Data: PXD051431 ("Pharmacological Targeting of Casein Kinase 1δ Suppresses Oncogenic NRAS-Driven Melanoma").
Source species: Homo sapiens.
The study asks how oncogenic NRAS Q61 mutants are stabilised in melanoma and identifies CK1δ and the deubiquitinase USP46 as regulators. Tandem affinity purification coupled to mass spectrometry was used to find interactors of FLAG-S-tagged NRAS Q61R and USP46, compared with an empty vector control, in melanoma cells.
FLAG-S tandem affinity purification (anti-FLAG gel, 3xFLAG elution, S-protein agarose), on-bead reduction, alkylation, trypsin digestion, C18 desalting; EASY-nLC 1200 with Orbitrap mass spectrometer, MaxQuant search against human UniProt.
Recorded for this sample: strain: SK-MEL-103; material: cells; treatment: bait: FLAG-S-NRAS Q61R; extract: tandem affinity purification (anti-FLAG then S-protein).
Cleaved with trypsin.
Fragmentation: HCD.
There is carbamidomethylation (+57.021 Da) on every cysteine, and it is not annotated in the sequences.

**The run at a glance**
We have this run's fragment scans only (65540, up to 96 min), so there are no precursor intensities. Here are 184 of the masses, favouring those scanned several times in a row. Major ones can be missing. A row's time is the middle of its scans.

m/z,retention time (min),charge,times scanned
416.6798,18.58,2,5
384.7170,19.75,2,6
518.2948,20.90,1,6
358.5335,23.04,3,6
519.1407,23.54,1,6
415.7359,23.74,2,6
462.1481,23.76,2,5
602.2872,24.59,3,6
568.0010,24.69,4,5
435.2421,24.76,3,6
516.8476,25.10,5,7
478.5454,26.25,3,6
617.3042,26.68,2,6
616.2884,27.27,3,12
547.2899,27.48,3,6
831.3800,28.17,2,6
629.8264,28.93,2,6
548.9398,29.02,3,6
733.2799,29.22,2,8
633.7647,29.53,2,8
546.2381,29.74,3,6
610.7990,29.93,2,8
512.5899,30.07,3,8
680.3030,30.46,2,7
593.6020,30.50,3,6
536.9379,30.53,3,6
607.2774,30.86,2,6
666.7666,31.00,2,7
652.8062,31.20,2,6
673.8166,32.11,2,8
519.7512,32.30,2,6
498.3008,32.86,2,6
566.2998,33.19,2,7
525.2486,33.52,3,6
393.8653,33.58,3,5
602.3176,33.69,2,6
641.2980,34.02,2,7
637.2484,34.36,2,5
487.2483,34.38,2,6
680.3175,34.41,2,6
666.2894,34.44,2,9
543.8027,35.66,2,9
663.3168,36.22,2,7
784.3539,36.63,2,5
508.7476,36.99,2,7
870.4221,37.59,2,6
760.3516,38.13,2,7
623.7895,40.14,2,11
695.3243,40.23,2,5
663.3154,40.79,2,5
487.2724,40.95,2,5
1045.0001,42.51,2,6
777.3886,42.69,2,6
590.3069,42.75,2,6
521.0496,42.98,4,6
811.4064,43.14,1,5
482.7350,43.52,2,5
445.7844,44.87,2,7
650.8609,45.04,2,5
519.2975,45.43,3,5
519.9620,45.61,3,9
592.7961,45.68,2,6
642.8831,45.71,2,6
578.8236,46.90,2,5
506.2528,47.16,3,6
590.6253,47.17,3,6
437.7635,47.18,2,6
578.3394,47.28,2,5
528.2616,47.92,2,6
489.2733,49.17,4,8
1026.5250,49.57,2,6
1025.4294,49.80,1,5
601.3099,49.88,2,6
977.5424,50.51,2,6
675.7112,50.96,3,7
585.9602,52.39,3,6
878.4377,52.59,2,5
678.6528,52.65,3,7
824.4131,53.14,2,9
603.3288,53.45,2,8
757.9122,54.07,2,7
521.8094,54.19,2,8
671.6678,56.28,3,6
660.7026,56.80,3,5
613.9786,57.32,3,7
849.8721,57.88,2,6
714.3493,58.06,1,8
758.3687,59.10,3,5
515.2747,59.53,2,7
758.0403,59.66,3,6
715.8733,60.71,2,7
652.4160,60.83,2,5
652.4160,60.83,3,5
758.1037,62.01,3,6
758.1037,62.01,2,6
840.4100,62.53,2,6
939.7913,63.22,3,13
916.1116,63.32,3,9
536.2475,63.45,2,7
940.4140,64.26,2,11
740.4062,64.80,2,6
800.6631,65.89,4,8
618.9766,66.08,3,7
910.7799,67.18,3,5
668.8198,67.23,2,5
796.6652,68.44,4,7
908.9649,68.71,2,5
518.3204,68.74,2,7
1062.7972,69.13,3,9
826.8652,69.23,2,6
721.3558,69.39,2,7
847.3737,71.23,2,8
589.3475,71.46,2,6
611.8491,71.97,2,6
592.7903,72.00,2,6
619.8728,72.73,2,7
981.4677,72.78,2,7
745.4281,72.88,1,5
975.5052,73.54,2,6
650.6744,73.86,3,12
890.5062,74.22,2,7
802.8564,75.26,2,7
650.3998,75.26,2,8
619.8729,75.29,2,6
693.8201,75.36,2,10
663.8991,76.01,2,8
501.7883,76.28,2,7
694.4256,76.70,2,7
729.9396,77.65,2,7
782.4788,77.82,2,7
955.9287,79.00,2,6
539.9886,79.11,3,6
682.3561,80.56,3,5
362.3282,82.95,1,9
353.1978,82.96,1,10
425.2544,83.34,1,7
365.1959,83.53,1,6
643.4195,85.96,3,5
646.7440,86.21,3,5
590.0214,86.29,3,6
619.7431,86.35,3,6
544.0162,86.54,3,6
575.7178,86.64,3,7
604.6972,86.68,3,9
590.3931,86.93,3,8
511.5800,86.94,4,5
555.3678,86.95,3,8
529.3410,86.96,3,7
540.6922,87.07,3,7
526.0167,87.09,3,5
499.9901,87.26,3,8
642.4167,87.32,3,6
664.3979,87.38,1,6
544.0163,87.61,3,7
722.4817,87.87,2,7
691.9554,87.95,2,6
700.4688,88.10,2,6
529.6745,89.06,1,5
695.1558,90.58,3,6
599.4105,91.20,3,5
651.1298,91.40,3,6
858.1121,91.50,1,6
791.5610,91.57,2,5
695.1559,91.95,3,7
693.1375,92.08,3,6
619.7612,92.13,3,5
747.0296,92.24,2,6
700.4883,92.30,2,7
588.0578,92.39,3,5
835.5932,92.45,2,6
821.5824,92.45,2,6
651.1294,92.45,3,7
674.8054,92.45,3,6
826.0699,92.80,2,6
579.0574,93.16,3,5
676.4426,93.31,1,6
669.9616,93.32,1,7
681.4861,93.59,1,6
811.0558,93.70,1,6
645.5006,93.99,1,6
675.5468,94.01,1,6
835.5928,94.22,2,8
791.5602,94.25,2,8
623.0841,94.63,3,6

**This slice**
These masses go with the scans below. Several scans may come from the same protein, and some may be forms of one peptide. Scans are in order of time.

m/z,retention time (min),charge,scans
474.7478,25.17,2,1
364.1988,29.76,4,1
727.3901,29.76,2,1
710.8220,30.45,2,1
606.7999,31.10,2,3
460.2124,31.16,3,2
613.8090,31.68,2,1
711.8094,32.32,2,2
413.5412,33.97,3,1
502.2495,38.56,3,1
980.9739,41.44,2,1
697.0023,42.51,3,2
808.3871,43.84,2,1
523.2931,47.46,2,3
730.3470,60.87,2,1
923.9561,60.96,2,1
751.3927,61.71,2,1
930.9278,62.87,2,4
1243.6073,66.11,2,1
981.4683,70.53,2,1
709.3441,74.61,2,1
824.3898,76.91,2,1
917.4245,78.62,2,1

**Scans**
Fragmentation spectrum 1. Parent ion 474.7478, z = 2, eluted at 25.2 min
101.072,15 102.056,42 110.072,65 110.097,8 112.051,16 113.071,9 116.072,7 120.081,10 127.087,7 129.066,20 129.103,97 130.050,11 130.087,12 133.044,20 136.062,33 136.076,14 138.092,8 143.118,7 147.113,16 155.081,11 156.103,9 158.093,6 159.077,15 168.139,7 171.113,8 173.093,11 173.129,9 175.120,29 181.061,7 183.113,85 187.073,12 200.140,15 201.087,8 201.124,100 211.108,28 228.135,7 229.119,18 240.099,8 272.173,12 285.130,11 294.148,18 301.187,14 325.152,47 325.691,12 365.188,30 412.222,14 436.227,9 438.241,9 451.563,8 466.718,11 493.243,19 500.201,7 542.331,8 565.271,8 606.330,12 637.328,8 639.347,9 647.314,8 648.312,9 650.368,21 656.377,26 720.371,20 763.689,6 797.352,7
Call: EVNLQAM[Oxidation]K - 99%
Source protein: Myosin-9 (MYH9, P35579)
Explained peaks:
Imm-Q	101.072
a1	102.056
y1-18	129.103
y1-17	130.087
y1	147.113
a2	201.124
b2-18	211.108
b2	229.119
y2	294.148
y3-64	301.187
b3-18	325.152
y3	365.188
b4-18	438.241
y4	493.243
y5-64	542.331
y5	606.330
b6-18	637.328
y6-64	656.377
y6	720.371

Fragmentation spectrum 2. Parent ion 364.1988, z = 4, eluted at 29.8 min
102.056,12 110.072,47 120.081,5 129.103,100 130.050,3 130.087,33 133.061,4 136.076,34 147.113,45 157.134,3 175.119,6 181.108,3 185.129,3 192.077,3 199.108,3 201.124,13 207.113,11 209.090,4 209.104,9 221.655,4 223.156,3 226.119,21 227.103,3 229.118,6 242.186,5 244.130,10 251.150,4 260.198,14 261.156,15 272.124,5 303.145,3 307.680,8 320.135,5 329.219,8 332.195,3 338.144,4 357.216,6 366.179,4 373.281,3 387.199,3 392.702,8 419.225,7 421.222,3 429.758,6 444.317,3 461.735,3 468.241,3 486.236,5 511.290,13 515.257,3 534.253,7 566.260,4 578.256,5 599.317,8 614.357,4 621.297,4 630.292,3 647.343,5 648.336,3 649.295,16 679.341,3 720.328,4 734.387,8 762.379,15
Call: LKDLEAHIDSANK - 99%
Source protein: Myosin-9 (MYH9, P35579)
Explained peaks:
Imm-E	102.056
Imm-H	110.072
y1-18	129.103
y1-17	130.087
y1	147.113
b2	242.186
y2-17	244.130
y2	261.156
internal EAH-18	320.135
a3	329.219
y3	332.195
internal EAH	338.144
b3	357.216
internal HID	366.179
y7^2	392.702
y4	419.225
y5	534.253
y6	647.343

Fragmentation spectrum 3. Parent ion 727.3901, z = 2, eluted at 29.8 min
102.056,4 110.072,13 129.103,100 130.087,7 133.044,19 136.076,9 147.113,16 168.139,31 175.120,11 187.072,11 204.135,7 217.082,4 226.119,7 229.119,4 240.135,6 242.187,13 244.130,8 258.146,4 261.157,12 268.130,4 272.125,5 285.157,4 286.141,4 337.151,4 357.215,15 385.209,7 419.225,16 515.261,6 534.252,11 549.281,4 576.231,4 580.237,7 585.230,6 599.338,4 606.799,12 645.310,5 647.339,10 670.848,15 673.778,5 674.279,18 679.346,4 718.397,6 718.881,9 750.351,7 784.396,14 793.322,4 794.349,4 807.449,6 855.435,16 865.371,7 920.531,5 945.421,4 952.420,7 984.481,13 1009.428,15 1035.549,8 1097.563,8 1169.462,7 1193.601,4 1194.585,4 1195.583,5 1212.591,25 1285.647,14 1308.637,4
The same neutral mass as scan 2, at another charge and at about the same time. The peaks in common include scan 2's b2, b3, y1, y2, y4, y5 and y6.
Call: LKDLEAHIDSANK - 99%
Source protein: Myosin-9 (MYH9, P35579)
Explained peaks:
Imm-E	102.056
Imm-H	110.072
y1-18	129.103
y1-17	130.087
y1	147.113
internal DL	229.119
b2	242.187
y2-17	244.130
y2	261.157
b3	357.215
y4	419.225
y5	534.252
y10^2	549.281
b5	599.338
y11^2	606.799
y6	647.339
y12^2	670.848
prec-17^2	718.881
y7	784.396
b7	807.449
y8	855.435
b8	920.531
y9	984.481
b9	1035.549
y10	1097.563
y11-18	1194.585
y11-18 isotope	1195.583
y11	1212.591

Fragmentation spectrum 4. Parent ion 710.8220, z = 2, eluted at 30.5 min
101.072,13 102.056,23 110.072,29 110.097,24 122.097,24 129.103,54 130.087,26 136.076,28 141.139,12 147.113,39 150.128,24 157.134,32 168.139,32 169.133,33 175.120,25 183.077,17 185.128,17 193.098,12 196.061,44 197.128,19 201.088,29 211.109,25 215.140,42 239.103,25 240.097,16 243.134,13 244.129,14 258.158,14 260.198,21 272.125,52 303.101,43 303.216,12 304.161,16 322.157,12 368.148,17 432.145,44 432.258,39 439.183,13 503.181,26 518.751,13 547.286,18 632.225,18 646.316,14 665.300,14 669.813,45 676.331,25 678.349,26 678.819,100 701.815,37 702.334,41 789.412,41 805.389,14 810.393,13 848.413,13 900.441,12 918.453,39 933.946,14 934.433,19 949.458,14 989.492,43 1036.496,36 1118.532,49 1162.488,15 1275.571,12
Call: [Delta:H(2)C(2)]-EM[Oxidation]EAELEDERK - 90%
Source protein: Myosin-9 (MYH9, P35579)
Explained peaks:
Imm-E	102.056
y1-18	129.103
y1-17	130.087
y1	147.113
b2-64	239.103
b2	303.101
y2	303.216
b3-64	368.148
b3	432.145
y3	432.258
b4-64	439.183
b4	503.181
y4	547.286
b5	632.225
y5	676.331
prec-64^2	678.819
prec-18^2	701.815
y6	789.412
y7-18	900.441
y7	918.453
y8	989.492
y9	1118.532

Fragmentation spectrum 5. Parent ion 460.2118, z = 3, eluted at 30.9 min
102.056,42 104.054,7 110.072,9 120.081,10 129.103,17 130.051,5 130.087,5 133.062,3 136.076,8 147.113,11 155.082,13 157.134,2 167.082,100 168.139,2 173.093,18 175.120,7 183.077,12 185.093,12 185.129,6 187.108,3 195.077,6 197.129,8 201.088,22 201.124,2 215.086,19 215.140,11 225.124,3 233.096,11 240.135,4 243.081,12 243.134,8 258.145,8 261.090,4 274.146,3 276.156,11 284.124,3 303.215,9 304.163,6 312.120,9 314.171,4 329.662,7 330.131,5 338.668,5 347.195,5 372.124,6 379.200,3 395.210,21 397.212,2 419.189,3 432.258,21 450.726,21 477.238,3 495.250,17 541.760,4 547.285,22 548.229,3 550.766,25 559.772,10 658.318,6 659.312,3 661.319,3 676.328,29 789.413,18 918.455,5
Compared with scan 4, the neutral mass is about 42.02 Da lighter. Recurring here: scan 4's y1, y2, y3, y4, y5, y6 and y7. Moved by the same mass: that scan's b2 to 261.090.
Call: EMEAELEDERK - 99%
Source protein: Myosin-9 (MYH9, P35579)
Explained peaks:
a1	102.056
Imm-M	104.054
y1-18	129.103
y1-17	130.087
y1	147.113
internal EA-28	173.093
internal EA-18	183.077
internal EA	201.088
internal EL-28	215.140
internal EL-18	225.124
a2	233.096
b2-18	243.081
internal EL	243.134
b2	261.090
y4^2	274.146
y2	303.215
internal EAE-18	312.120
internal AEL	314.171
y5-18^2	329.662
internal EAE	330.131
y5^2	338.668
b3-18	372.124
y6^2	395.210
y3	432.258
y7-18^2	450.726
y8^2	495.250
y4	547.285
y9-18^2	550.766
y9^2	559.772
y5-18	658.318
y5	676.328
y6	789.413
y7	918.455

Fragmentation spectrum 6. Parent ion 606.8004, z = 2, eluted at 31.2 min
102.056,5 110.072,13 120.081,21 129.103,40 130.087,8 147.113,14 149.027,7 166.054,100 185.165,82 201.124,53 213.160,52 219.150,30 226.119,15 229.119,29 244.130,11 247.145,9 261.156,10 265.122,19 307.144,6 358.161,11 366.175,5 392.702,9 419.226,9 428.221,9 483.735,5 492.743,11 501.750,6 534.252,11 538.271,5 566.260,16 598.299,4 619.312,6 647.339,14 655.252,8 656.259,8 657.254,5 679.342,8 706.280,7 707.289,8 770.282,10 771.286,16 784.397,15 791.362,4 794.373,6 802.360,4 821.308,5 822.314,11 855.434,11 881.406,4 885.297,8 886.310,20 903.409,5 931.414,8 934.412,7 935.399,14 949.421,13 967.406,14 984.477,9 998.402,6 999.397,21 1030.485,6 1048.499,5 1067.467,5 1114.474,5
Relative to scan 3, the neutral mass is about 241.18 Da lighter. The peaks in common include that scan's y1, y2, y4, y5, y6, y7, y8 and y9. Shifted by that mass: that scan's b5 to 358.161 (b3 here), b7 to 566.260 (b5 here), b8 to 679.342 (b6 here), b9 to 794.373 (b7 here).
Call: DLEAHIDSANK - 99%
Source protein: Myosin-9 (MYH9, P35579)
Explained peaks:
Imm-E	102.056
Imm-H	110.072
y1-18	129.103
y1-17	130.087
y1	147.113
a2	201.124
b2	229.119
y2-17	244.130
y2	261.156
b3	358.161
internal HID	366.175
y7^2	392.702
y4	419.226
y8^2	428.221
y9-18^2	483.735
y9^2	492.743
y5	534.252
b5	566.260
y6	647.339
b6	679.342
y7	784.397
b7	794.373
y8	855.434
b8	881.406
y9	984.477

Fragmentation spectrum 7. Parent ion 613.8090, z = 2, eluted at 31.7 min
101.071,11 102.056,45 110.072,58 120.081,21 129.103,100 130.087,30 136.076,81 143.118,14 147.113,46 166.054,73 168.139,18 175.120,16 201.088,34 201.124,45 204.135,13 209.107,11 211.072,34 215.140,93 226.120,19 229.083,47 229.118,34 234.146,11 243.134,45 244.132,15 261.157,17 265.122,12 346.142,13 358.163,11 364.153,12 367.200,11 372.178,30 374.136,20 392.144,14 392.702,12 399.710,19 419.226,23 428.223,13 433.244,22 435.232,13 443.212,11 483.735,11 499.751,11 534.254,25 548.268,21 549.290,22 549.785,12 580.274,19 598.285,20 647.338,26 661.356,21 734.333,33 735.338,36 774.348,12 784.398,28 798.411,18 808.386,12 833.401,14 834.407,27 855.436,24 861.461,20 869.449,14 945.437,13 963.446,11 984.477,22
Call: not identified

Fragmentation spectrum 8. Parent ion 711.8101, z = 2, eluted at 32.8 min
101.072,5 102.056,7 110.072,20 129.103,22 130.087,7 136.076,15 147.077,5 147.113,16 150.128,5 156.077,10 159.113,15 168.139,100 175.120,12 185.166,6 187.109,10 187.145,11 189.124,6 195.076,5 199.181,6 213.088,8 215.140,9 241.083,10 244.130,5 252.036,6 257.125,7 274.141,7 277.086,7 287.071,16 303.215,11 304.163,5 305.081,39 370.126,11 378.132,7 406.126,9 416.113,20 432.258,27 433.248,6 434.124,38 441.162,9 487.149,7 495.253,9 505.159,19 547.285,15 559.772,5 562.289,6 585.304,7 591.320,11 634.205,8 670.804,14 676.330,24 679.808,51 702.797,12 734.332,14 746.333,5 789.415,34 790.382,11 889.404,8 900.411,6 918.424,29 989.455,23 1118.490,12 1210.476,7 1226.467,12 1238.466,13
Relative to scan 4, the neutral mass is about 1.98 Da heavier. Recurring here: scan 4's y1, y2, y3, y4, y5 and y6. Shifted by that mass: that scan's b2 to 305.081, b3 to 434.124, b4 to 505.159, b5 to 634.205.
Call: [Formyl]-EM[Oxidation]EAELEDERK - 90%
Source protein: Myosin-9 (MYH9, P35579)
Explained peaks:
Imm-E	102.056
y1-18	129.103
y1-17	130.087
y1	147.113
b2-64	241.083
a2	277.086
b2-18	287.071
y2	303.215
b2	305.081
b3-64	370.126
a3	406.126
b3-18	416.113
y3	432.258
b3	434.124
b4-64	441.162
b4-18	487.149
y8^2	495.253
b4	505.159
y4	547.285
y9^2	559.772
b5	634.205
y5	676.330
prec-64^2	679.808
prec-18^2	702.797
y6	789.415

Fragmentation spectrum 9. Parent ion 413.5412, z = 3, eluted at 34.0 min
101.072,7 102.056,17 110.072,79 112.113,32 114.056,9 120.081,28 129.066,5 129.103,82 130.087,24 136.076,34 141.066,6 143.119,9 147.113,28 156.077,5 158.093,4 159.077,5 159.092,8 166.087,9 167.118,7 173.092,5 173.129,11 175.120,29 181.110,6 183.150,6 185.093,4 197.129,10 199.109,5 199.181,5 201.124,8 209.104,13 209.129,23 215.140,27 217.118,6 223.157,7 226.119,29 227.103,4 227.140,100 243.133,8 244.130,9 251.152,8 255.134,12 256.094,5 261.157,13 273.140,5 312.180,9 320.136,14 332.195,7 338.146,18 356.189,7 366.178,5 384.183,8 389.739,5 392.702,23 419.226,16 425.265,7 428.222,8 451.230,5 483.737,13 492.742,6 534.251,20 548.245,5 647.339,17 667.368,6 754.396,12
Against scan 6, the neutral mass is about 26.02 Da heavier. Recurring here: scan 6's y1, y2, y4, y5, y6, y7^2, y8^2 and y9^2. Shifted by that mass: that scan's b2 to 255.134, b3 to 384.183.
Call: [Delta:H(2)C(2)]-DLEAHIDSANK - 85%; alternatively none of these - 15%
Source protein: Myosin-9 (MYH9, P35579)
Explained peaks:
Imm-E	102.056
Imm-H	110.072
a1	114.056
y1-18	129.103
y1-17	130.087
internal SA-18	141.066
y1	147.113
internal SA	159.077
internal AH-28	181.110
internal AH	209.104
internal LE-28	215.140
internal HI-28	223.157
a2	227.140
internal LE	243.133
y2-17	244.130
internal HI	251.152
b2	255.134
y2	261.157
internal EAH-18	320.136
y3	332.195
internal EAH	338.146
internal HID	366.178
b3	384.183
y7^2	392.702
y4	419.226
y8^2	428.222
internal LEAH	451.230
y9-18^2	483.737
y9^2	492.742
y5	534.251
y6	647.339

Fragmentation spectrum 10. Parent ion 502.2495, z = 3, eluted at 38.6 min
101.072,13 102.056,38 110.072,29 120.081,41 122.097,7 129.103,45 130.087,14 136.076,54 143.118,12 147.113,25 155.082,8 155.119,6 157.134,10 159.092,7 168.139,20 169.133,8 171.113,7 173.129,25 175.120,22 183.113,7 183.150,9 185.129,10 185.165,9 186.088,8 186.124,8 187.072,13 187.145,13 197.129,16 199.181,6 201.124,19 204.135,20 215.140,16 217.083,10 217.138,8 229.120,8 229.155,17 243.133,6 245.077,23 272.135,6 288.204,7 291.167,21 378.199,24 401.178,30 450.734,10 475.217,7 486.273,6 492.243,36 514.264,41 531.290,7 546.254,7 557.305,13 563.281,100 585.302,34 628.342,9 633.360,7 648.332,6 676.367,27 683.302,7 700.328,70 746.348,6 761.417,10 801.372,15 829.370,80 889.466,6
Call: RDELADEIANSSGK - 99%
Source protein: Myosin-9 (MYH9, P35579)
Explained peaks:
Imm-E	102.056
y1-18	129.103
y1-17	130.087
y1	147.113
internal LA-28	157.134
internal LA	185.129
internal AN	186.088
y2-18	186.124
internal AD	187.072
y2	204.135
internal EL-28	215.140
internal DE-28	217.083
internal EL	243.133
internal DE	245.077
b2	272.135
y3	291.167
y4	378.199
b3	401.178
y5-17	475.217
y5	492.243
b4	514.264
y6-17	546.254
a5	557.305
y6	563.281
b5	585.302
y7	676.367
b6-17	683.302
b6	700.328
a7	801.372
b7	829.370

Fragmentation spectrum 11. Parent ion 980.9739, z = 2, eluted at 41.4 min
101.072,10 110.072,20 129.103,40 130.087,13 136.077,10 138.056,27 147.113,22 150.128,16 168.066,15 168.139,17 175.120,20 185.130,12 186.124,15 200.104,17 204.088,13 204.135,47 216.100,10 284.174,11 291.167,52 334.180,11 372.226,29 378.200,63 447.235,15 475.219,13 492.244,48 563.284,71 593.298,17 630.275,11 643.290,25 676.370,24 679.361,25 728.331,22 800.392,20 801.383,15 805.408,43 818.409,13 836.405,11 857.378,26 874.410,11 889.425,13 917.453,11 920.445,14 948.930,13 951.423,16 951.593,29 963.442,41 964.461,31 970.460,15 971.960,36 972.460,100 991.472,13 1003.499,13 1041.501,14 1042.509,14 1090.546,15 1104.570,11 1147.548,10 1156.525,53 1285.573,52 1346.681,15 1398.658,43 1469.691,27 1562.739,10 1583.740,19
Compared with scan 10, the neutral mass is about 456.21 Da heavier. The peaks in common include scan 10's y1, y2, y3, y4, y5, y6 and y7. Moved by the same mass: scan 10's b2 to 728.331 (b6 here), b3 to 857.378 (b7 here), b4 to 970.460 (b8 here), b5 to 1041.501 (b9 here), b6 to 1156.525 (b10 here).
Call: AQQERDELADEIANSSGK - 99%
Source protein: Myosin-9 (MYH9, P35579)
Explained peaks:
Imm-Q	101.072
y1-18	129.103
y1-17	130.087
y1	147.113
internal LA	185.130
y2-18	186.124
b2	200.104
y2	204.135
y3	291.167
y4	378.200
y5-17	475.219
y5	492.244
y6	563.284
b11^2	643.290
y7	676.370
b6	728.331
y8	805.408
b7	857.378
y9	920.445
b8	970.460
prec-18^2	971.960
prec-17^2	972.460
y10	991.472
b9	1041.501
b9 isotope	1042.509
b10	1156.525
b11	1285.573
b12	1398.658
b13	1469.691
b14	1583.740

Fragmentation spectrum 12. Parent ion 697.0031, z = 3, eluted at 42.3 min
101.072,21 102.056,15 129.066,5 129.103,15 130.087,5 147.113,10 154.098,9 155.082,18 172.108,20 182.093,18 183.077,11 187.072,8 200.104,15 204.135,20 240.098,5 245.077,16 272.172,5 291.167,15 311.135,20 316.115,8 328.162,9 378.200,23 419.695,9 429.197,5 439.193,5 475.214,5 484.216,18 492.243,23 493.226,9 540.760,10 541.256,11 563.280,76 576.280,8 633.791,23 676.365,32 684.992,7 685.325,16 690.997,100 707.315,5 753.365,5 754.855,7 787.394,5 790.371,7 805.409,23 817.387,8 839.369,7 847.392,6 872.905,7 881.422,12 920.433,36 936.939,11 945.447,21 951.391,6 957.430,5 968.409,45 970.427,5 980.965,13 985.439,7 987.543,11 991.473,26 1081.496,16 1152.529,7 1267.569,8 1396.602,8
Against scan 11, this peptide measures about 128.05 Da heavier. The peaks in common include scan 11's y3, y4, y5, y6, y7, y8, y9 and y10. Shifted by that mass, divided by the ion's charge: that scan's b2 to 328.162 (b3 here), b7 to 985.439 (b8 here), b11^2 to 707.315 (b12^2 here).
Call: QAQQERDELADEIANSSGK - 99%
Source protein: Myosin-9 (MYH9, P35579)
Explained peaks:
a1	101.072
Imm-E	102.056
y1-18	129.103
y1-17	130.087
y1	147.113
a2	172.108
b2-18	182.093
b2-17	183.077
internal AD	187.072
b2	200.104
y2	204.135
internal DE	245.077
y3	291.167
b3-17	311.135
internal ADE	316.115
b3	328.162
y4	378.200
b7-18^2	419.695
internal DELA	429.197
b4-17	439.193
y5-17	475.214
b8-18^2	484.216
y5	492.243
b8^2	493.226
b9-18^2	540.760
b9-17^2	541.256
y6	563.280
b10-18^2	576.280
b11-18^2	633.791
y7	676.365
prec-18^3	690.997
b12^2	707.315
b13-18^2	754.855
y8-18	787.394
b14-18^2	790.371
y8	805.409
y15^2	817.387
b7-17	839.369
b15-18^2	847.392
y16-17^2	872.905
y16^2	881.422
y9	920.433
y17-17^2	936.939
y17^2	945.447
b8-17	968.409
y18^2	980.965
b8	985.439
y10	991.473
b9-17	1081.496
b10-17	1152.529
b11-17	1267.569
b12-17	1396.602

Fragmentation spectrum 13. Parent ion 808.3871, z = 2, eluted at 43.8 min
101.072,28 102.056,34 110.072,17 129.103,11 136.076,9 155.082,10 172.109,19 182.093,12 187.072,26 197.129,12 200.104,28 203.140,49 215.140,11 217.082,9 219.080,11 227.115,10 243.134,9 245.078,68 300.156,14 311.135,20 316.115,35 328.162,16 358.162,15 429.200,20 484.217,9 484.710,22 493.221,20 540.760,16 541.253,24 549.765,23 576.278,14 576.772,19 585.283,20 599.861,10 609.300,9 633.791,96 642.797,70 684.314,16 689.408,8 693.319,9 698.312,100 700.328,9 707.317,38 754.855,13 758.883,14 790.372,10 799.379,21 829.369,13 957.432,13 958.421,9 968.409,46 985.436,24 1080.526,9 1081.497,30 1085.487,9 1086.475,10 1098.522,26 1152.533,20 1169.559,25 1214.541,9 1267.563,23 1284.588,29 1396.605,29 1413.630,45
Relative to scan 12, the neutral mass is about 473.23 Da lighter. The peaks in common include that scan's b2, b3, b8, b8^2 and b12^2. Moved by the same mass: scan 12's y7 to 203.140 (y2 here).
Call: QAQQERDELADEIA - 99%
Source protein: Myosin-9 (MYH9, P35579)
Explained peaks:
a1	101.072
Imm-E	102.056
a2	172.109
b2-18	182.093
internal AD	187.072
b2	200.104
y2	203.140
internal EL-28	215.140
internal DE-28	217.082
internal EL	243.134
internal DE	245.078
internal LAD	300.156
b3-17	311.135
internal ADE	316.115
b3	328.162
internal DEL	358.162
y4-18	429.200
b8-18^2	484.217
b8-17^2	484.710
b8^2	493.221
b9-18^2	540.760
b9-17^2	541.253
b9^2	549.765
b10-18^2	576.278
b10-17^2	576.772
b10^2	585.283
b11-18^2	633.791
b11^2	642.797
b12-18^2	698.312
y12-17^2	700.328
b12^2	707.317
b13-18^2	754.855
prec-18^2	799.379
b8-17	968.409
b8	985.436
b9-17	1081.497
b9	1098.522
b10-17	1152.533
b10	1169.559
b11-17	1267.563
b11	1284.588
b12-17	1396.605
b12	1413.630

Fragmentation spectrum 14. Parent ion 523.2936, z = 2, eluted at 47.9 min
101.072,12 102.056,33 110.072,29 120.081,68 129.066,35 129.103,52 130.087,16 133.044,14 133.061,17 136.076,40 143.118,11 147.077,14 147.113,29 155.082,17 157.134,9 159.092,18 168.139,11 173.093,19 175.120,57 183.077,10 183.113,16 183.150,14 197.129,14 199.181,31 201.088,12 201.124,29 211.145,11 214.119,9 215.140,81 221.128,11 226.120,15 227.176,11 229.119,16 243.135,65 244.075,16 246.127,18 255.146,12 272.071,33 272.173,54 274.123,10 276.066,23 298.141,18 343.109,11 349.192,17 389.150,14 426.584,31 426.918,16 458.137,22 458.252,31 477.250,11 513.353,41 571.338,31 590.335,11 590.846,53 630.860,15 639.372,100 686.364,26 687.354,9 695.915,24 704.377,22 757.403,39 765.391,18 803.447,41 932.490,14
Call: LEVNLQAMK - 99%
Source protein: Myosin-9 (MYH9, P35579)
Explained peaks:
Imm-Q	101.072
Imm-E	102.056
y1-18	129.103
y1-17	130.087
y1	147.113
a2	215.140
b2	243.135
y3	349.192
y4	477.250
y5	590.335
y6-17	687.354
y6	704.377
y7	803.447
y8	932.490

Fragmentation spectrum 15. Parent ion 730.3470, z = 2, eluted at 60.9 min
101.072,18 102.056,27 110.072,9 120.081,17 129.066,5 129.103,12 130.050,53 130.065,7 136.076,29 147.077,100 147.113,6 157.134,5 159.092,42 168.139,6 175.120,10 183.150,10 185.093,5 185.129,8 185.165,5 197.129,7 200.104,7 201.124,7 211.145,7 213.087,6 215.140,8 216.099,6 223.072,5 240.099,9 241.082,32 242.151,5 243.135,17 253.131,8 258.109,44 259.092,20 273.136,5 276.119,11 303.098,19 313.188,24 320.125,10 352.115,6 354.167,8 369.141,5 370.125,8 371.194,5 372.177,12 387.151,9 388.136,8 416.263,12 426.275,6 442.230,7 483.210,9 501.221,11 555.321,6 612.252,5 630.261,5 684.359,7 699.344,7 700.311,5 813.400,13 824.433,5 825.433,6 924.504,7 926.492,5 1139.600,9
Call: IAQLEEELEEEQ - 99%
Source protein: Myosin-9 (MYH9, P35579) (or a close relative)
Explained peaks:
Imm-Q	101.072
Imm-E	102.056
y1-18	129.066
y1-17	130.050
y1	147.077
a2	157.134
b2	185.129
y2-18	258.109
y2-17	259.092
y2	276.119
b3	313.188
internal LEE-18	354.167
internal QLE	371.194
internal LEE	372.177
y3-18	387.151
y3-17	388.136
b4	426.275
internal AQLE	442.230
internal LEEE	501.221
b5	555.321
y5-17	630.261
b6	684.359
b7	813.400
b8	926.492

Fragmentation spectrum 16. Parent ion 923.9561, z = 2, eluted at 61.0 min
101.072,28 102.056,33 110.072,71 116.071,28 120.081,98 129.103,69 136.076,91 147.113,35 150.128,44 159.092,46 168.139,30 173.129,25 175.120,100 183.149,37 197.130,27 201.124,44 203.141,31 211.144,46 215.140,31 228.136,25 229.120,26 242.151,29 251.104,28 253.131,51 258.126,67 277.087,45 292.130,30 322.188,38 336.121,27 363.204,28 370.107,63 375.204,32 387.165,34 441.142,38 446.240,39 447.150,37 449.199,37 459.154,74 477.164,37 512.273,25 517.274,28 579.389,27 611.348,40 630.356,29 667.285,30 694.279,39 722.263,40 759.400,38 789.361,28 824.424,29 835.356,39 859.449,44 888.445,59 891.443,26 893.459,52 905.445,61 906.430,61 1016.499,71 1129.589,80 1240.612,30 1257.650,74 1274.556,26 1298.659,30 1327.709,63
Call: EAEM[Oxidation]IQLQEELAAAER - 99%
Source protein: Myosin-9 (MYH9, P35579)
Explained peaks:
Imm-Q	101.072
a1	102.056
y1	175.120
y3	375.204
y4	446.240
b4-18	459.154
b4	477.164
y5	517.274
y6	630.356
y7	759.400
y8	888.445
y9	1016.499
y10	1129.589
y11-17	1240.612
y11	1257.650

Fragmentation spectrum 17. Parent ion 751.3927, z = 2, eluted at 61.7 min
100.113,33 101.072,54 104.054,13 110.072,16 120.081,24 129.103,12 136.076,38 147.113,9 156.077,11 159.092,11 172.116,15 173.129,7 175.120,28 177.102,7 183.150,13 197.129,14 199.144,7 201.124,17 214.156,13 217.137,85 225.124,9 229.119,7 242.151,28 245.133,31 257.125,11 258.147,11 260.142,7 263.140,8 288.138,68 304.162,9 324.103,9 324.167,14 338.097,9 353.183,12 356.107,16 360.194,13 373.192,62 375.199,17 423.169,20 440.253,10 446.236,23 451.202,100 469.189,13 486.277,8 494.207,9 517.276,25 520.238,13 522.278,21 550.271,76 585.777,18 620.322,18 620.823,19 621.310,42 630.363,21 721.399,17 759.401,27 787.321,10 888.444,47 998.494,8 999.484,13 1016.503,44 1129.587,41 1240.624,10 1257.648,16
Against scan 16, the neutral mass is about 345.13 Da lighter. The peaks in common include that scan's y4, y5, y6, y7, y8, y9, y10 and y11.
Call: MIQLQEELAAAER - 99%
Source protein: Myosin-9 (MYH9, P35579)
Explained peaks:
Imm-Q	101.072
Imm-M	104.054
y1	175.120
a2	217.137
b2	245.133
y2	304.162
b3	373.192
y3	375.199
y4	446.236
b4	486.277
y5	517.276
y11-18^2	620.322
y11-18^2 isotope	620.823
y6	630.363
y7	759.401
y8	888.444
y9-18	998.494
y9-17	999.484
y9	1016.503
y10	1129.587
y11-17	1240.624
y11	1257.648

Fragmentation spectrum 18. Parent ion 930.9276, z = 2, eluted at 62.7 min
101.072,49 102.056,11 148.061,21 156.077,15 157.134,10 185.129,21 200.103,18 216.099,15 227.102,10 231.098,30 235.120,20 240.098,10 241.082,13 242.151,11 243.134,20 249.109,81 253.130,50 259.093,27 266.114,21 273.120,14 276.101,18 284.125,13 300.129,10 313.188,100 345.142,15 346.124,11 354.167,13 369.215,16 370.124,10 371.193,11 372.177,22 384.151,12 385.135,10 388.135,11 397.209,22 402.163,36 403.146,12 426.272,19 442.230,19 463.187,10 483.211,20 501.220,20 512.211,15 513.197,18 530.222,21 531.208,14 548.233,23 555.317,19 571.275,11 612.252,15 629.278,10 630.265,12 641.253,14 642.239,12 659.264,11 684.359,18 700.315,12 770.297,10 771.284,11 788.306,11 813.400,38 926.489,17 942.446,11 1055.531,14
Relative to scan 15, the neutral mass is about 401.16 Da heavier. Shared peaks include that scan's b2, b3, b4, b5, b6, b7 and b8. Shifted by that mass: scan 15's y1 to 548.233 (y5 here).
Call: IAQLEEELEEEQGNTE - 99%
Source protein: Myosin-9 (MYH9, P35579)
Explained peaks:
Imm-Q	101.072
Imm-E	102.056
y1	148.061
a2	157.134
b2	185.129
internal AQ	200.103
internal NT	216.099
y2-18	231.098
internal EE-18	241.082
internal QL	242.151
internal LE	243.134
y2	249.109
internal EE	259.093
internal GNT	273.120
internal QGN	300.129
b3	313.188
y3-18	345.142
y3-17	346.124
internal LEE-18	354.167
internal EEE-18	370.124
internal QLE	371.193
internal LEE	372.177
internal EEE	388.135
y4-18	402.163
y4-17	403.146
b4	426.272
internal AQLE	442.230
internal LEEE	501.220
y5-18	530.222
y5-17	531.208
y5	548.233
b5	555.317
y6-18	659.264
b6	684.359
y7-18	788.306
b7	813.400
b8	926.489
b9	1055.531

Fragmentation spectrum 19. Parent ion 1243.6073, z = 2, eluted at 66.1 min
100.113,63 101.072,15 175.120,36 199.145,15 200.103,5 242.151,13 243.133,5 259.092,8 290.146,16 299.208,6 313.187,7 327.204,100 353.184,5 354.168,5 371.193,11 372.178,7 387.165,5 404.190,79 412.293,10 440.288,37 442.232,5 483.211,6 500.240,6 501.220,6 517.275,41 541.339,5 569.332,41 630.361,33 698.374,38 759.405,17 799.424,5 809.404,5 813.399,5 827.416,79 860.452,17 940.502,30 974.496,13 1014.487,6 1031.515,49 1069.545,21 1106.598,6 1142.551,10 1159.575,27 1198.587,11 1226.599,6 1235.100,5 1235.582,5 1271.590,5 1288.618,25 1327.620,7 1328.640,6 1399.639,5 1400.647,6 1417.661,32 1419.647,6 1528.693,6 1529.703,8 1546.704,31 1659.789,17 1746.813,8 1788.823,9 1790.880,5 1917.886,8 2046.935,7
Call: no confident match

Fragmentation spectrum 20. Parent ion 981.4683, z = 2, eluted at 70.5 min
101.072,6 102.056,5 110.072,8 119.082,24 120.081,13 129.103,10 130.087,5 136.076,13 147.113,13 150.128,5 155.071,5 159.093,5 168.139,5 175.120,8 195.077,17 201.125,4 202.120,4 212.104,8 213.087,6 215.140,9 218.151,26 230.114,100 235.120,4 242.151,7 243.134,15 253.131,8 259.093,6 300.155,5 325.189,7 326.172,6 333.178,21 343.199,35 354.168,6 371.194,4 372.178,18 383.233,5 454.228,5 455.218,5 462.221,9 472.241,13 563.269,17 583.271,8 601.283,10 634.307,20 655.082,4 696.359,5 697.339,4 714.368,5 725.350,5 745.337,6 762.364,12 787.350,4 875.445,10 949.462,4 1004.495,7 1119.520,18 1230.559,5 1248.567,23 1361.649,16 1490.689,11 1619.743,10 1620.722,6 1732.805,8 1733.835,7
Call: TQLEELEDELQATEDAK - 99%
Source protein: Myosin-9 (MYH9, P35579) (or a close relative)
Explained peaks:
Imm-Q	101.072
Imm-E	102.056
y1-18	129.103
y1-17	130.087
y1	147.113
y2-17	201.125
a2	202.120
b2-18	212.104
b2-17	213.087
internal LE-28	215.140
y2	218.151
b2	230.114
internal QL	242.151
internal LE	243.134
internal EE	259.093
b3-18	325.189
b3-17	326.172
y3	333.178
b3	343.199
internal LEE-18	354.168
internal QLE	371.194
internal LEE	372.178
b4-18	454.228
b4-17	455.218
y4	462.221
b4	472.241
y5	563.269
b5-18	583.271
b5	601.283
y6	634.307
b6-18	696.359
b6-17	697.339
b6	714.368
y7-17	745.337
y7	762.364
y8	875.445
y9	1004.495
y10	1119.520
y11-18	1230.559
y11	1248.567
y12	1361.649
y13	1490.689
y14	1619.743
y15	1732.805

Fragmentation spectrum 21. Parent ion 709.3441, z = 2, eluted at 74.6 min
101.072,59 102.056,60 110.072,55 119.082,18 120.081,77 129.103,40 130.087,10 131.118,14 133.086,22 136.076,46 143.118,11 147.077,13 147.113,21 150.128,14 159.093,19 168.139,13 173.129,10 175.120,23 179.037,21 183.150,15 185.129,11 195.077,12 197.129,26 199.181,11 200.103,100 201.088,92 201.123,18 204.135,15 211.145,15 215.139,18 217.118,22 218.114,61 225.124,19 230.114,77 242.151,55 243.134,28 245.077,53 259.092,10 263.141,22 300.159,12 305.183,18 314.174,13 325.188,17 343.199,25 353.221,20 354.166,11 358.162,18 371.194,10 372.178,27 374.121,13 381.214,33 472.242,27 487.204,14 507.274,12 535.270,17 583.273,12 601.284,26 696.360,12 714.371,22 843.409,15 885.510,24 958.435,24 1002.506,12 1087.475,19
Compared with scan 20, the neutral mass is about 544.25 Da lighter. The peaks in common include that scan's b2, b3, b4, b5 and b6. Moved by the same mass: that scan's y7 to 218.114 (y2 here).
Call: TQLEELEDELQA - 99%
Source protein: Myosin-9 (MYH9, P35579) (or a close relative)
Explained peaks:
Imm-Q	101.072
Imm-E	102.056
y2-18	200.103
y2-17	201.088
y2	218.114
b2	230.114
y3-17	314.174
b3-18	325.188
b3	343.199
internal LEE-18	354.166
internal LED	358.162
internal QLE	371.194
internal LEE	372.178
internal EDE	374.121
b4	472.242
internal ELED	487.204
b5-18	583.273
b5	601.284
b6-18	696.360
b6	714.371
b7	843.409
b8	958.435
b9	1087.475

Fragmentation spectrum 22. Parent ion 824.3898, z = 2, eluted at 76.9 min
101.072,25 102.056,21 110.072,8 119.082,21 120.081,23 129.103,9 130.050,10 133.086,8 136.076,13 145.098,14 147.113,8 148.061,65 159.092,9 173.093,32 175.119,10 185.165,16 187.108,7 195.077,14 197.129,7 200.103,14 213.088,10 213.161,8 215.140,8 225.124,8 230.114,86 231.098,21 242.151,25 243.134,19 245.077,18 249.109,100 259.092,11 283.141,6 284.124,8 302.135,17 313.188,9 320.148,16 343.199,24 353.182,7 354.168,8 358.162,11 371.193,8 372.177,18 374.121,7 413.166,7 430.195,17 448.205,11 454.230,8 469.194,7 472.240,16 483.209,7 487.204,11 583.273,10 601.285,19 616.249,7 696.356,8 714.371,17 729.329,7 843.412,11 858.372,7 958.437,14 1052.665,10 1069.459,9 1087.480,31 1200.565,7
Compared with scan 21, this peptide measures about 230.09 Da heavier. The peaks in common include that scan's b2, b3, b4, b5, b6, b7, b8 and b9. Moved by the same mass: scan 21's y2 to 448.205 (y4 here).
Call: TQLEELEDELQATE - 99%
Source protein: Myosin-9 (MYH9, P35579) (or a close relative)
Explained peaks:
Imm-Q	101.072
Imm-E	102.056
y1-18	130.050
internal AT-28	145.098
y1	148.061
internal AT	173.093
internal QA	200.103
b2-17	213.088
internal LE-28	215.140
internal LE-18	225.124
b2	230.114
y2-18	231.098
internal QL	242.151
internal LE	243.134
internal ED	245.077
y2	249.109
internal EE	259.092
y3-18	302.135
internal LQA	313.188
y3	320.148
b3	343.199
internal QLE-18	353.182
internal LEE-18	354.168
internal LED	358.162
internal QLE	371.193
internal LEE	372.177
internal EDE	374.121
y4-18	430.195
y4	448.205
b4-18	454.230
b4	472.240
internal ELED	487.204
b5-18	583.273
b5	601.285
b6-18	696.356
b6	714.371
b7	843.412
b8	958.437
b9	1087.480
b10	1200.565

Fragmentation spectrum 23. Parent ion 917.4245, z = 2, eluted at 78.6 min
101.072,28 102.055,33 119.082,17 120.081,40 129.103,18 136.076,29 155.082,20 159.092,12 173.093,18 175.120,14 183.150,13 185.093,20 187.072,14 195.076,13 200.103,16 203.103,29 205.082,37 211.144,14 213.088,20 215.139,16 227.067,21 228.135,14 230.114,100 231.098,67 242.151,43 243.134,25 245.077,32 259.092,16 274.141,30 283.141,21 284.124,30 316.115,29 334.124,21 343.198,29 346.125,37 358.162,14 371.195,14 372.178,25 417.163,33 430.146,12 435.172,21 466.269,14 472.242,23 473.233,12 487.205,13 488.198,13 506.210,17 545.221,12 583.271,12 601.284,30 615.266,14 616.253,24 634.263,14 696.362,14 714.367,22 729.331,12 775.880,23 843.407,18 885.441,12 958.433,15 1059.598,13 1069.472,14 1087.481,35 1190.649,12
Against scan 20, this peptide measures about 128.09 Da lighter. Recurring here: scan 20's b2, b3, b4, b5 and b6. Moved by the same mass: scan 20's y4 to 334.124 (y3 here), y5 to 435.172 (y4 here), y6 to 506.210 (y5 here), y7 to 634.263 (y6 here).
Call: TQLEELEDELQATEDA - 99%
Source protein: Myosin-9 (MYH9, P35579) (or a close relative)
Explained peaks:
Imm-Q	101.072
Imm-E	102.055
y2-18	187.072
y2	205.082
b2-17	213.088
b2	230.114
y3-18	316.115
y3	334.124
b3	343.198
internal TED	346.125
internal LED	358.162
internal QLE	371.195
internal LEE	372.178
y4-18	417.163
y4	435.172
b4	472.242
internal ELED	487.205
y5-18	488.198
y5	506.210
b5-18	583.271
b5	601.284
y6-18	616.253
y6	634.263
b6-18	696.362
b6	714.367
b7	843.407
b8	958.433
b9-18	1069.472
b9	1087.481

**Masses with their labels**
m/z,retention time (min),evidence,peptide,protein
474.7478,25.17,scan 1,EVNLQAM[Oxidation]K,MYH9
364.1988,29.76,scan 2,LKDLEAHIDSANK,MYH9
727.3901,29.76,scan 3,LKDLEAHIDSANK,MYH9
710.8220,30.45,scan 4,[Delta:H(2)C(2)]-EM[Oxidation]EAELEDERK,MYH9
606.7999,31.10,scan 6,DLEAHIDSANK,MYH9
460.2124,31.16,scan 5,EMEAELEDERK,MYH9
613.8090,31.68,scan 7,unknown,-
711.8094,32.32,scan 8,[Formyl]-EM[Oxidation]EAELEDERK,MYH9
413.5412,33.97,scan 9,[Delta:H(2)C(2)]-DLEAHIDSANK,MYH9
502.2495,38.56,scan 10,RDELADEIANSSGK,MYH9
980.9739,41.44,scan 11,AQQERDELADEIANSSGK,MYH9
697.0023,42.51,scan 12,QAQQERDELADEIANSSGK,MYH9
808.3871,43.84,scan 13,QAQQERDELADEIA,MYH9
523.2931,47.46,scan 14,LEVNLQAMK,MYH9
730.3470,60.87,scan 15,IAQLEEELEEEQ,MYH9 (or a close relative)
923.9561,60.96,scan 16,EAEM[Oxidation]IQLQEELAAAER,MYH9
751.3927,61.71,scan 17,MIQLQEELAAAER,MYH9
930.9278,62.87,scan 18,IAQLEEELEEEQGNTE,MYH9
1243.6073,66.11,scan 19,unknown,-
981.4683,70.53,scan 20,TQLEELEDELQATEDAK,MYH9 (or a close relative)
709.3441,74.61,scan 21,TQLEELEDELQA,MYH9 (or a close relative)
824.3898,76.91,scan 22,TQLEELEDELQATE,MYH9 (or a close relative)
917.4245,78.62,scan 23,TQLEELEDELQATEDA,MYH9 (or a close relative)

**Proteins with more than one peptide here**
- Scans 1, 2, 3, 4, 5, 6, 8, 9, 10, 11, 12, 13, 14, 15, 16, 17, 18, 20, 21, 22 and 23: 17 peptides of Myosin-9 (MYH9, P35579). These scans cover residues 1539-1555, 1558-1566, 1593-1603, 1619-1631, 1679-1694, 1698-1716 and 1731-1746 of its 1960 residues. 5 of the peptides could also come from a close relative.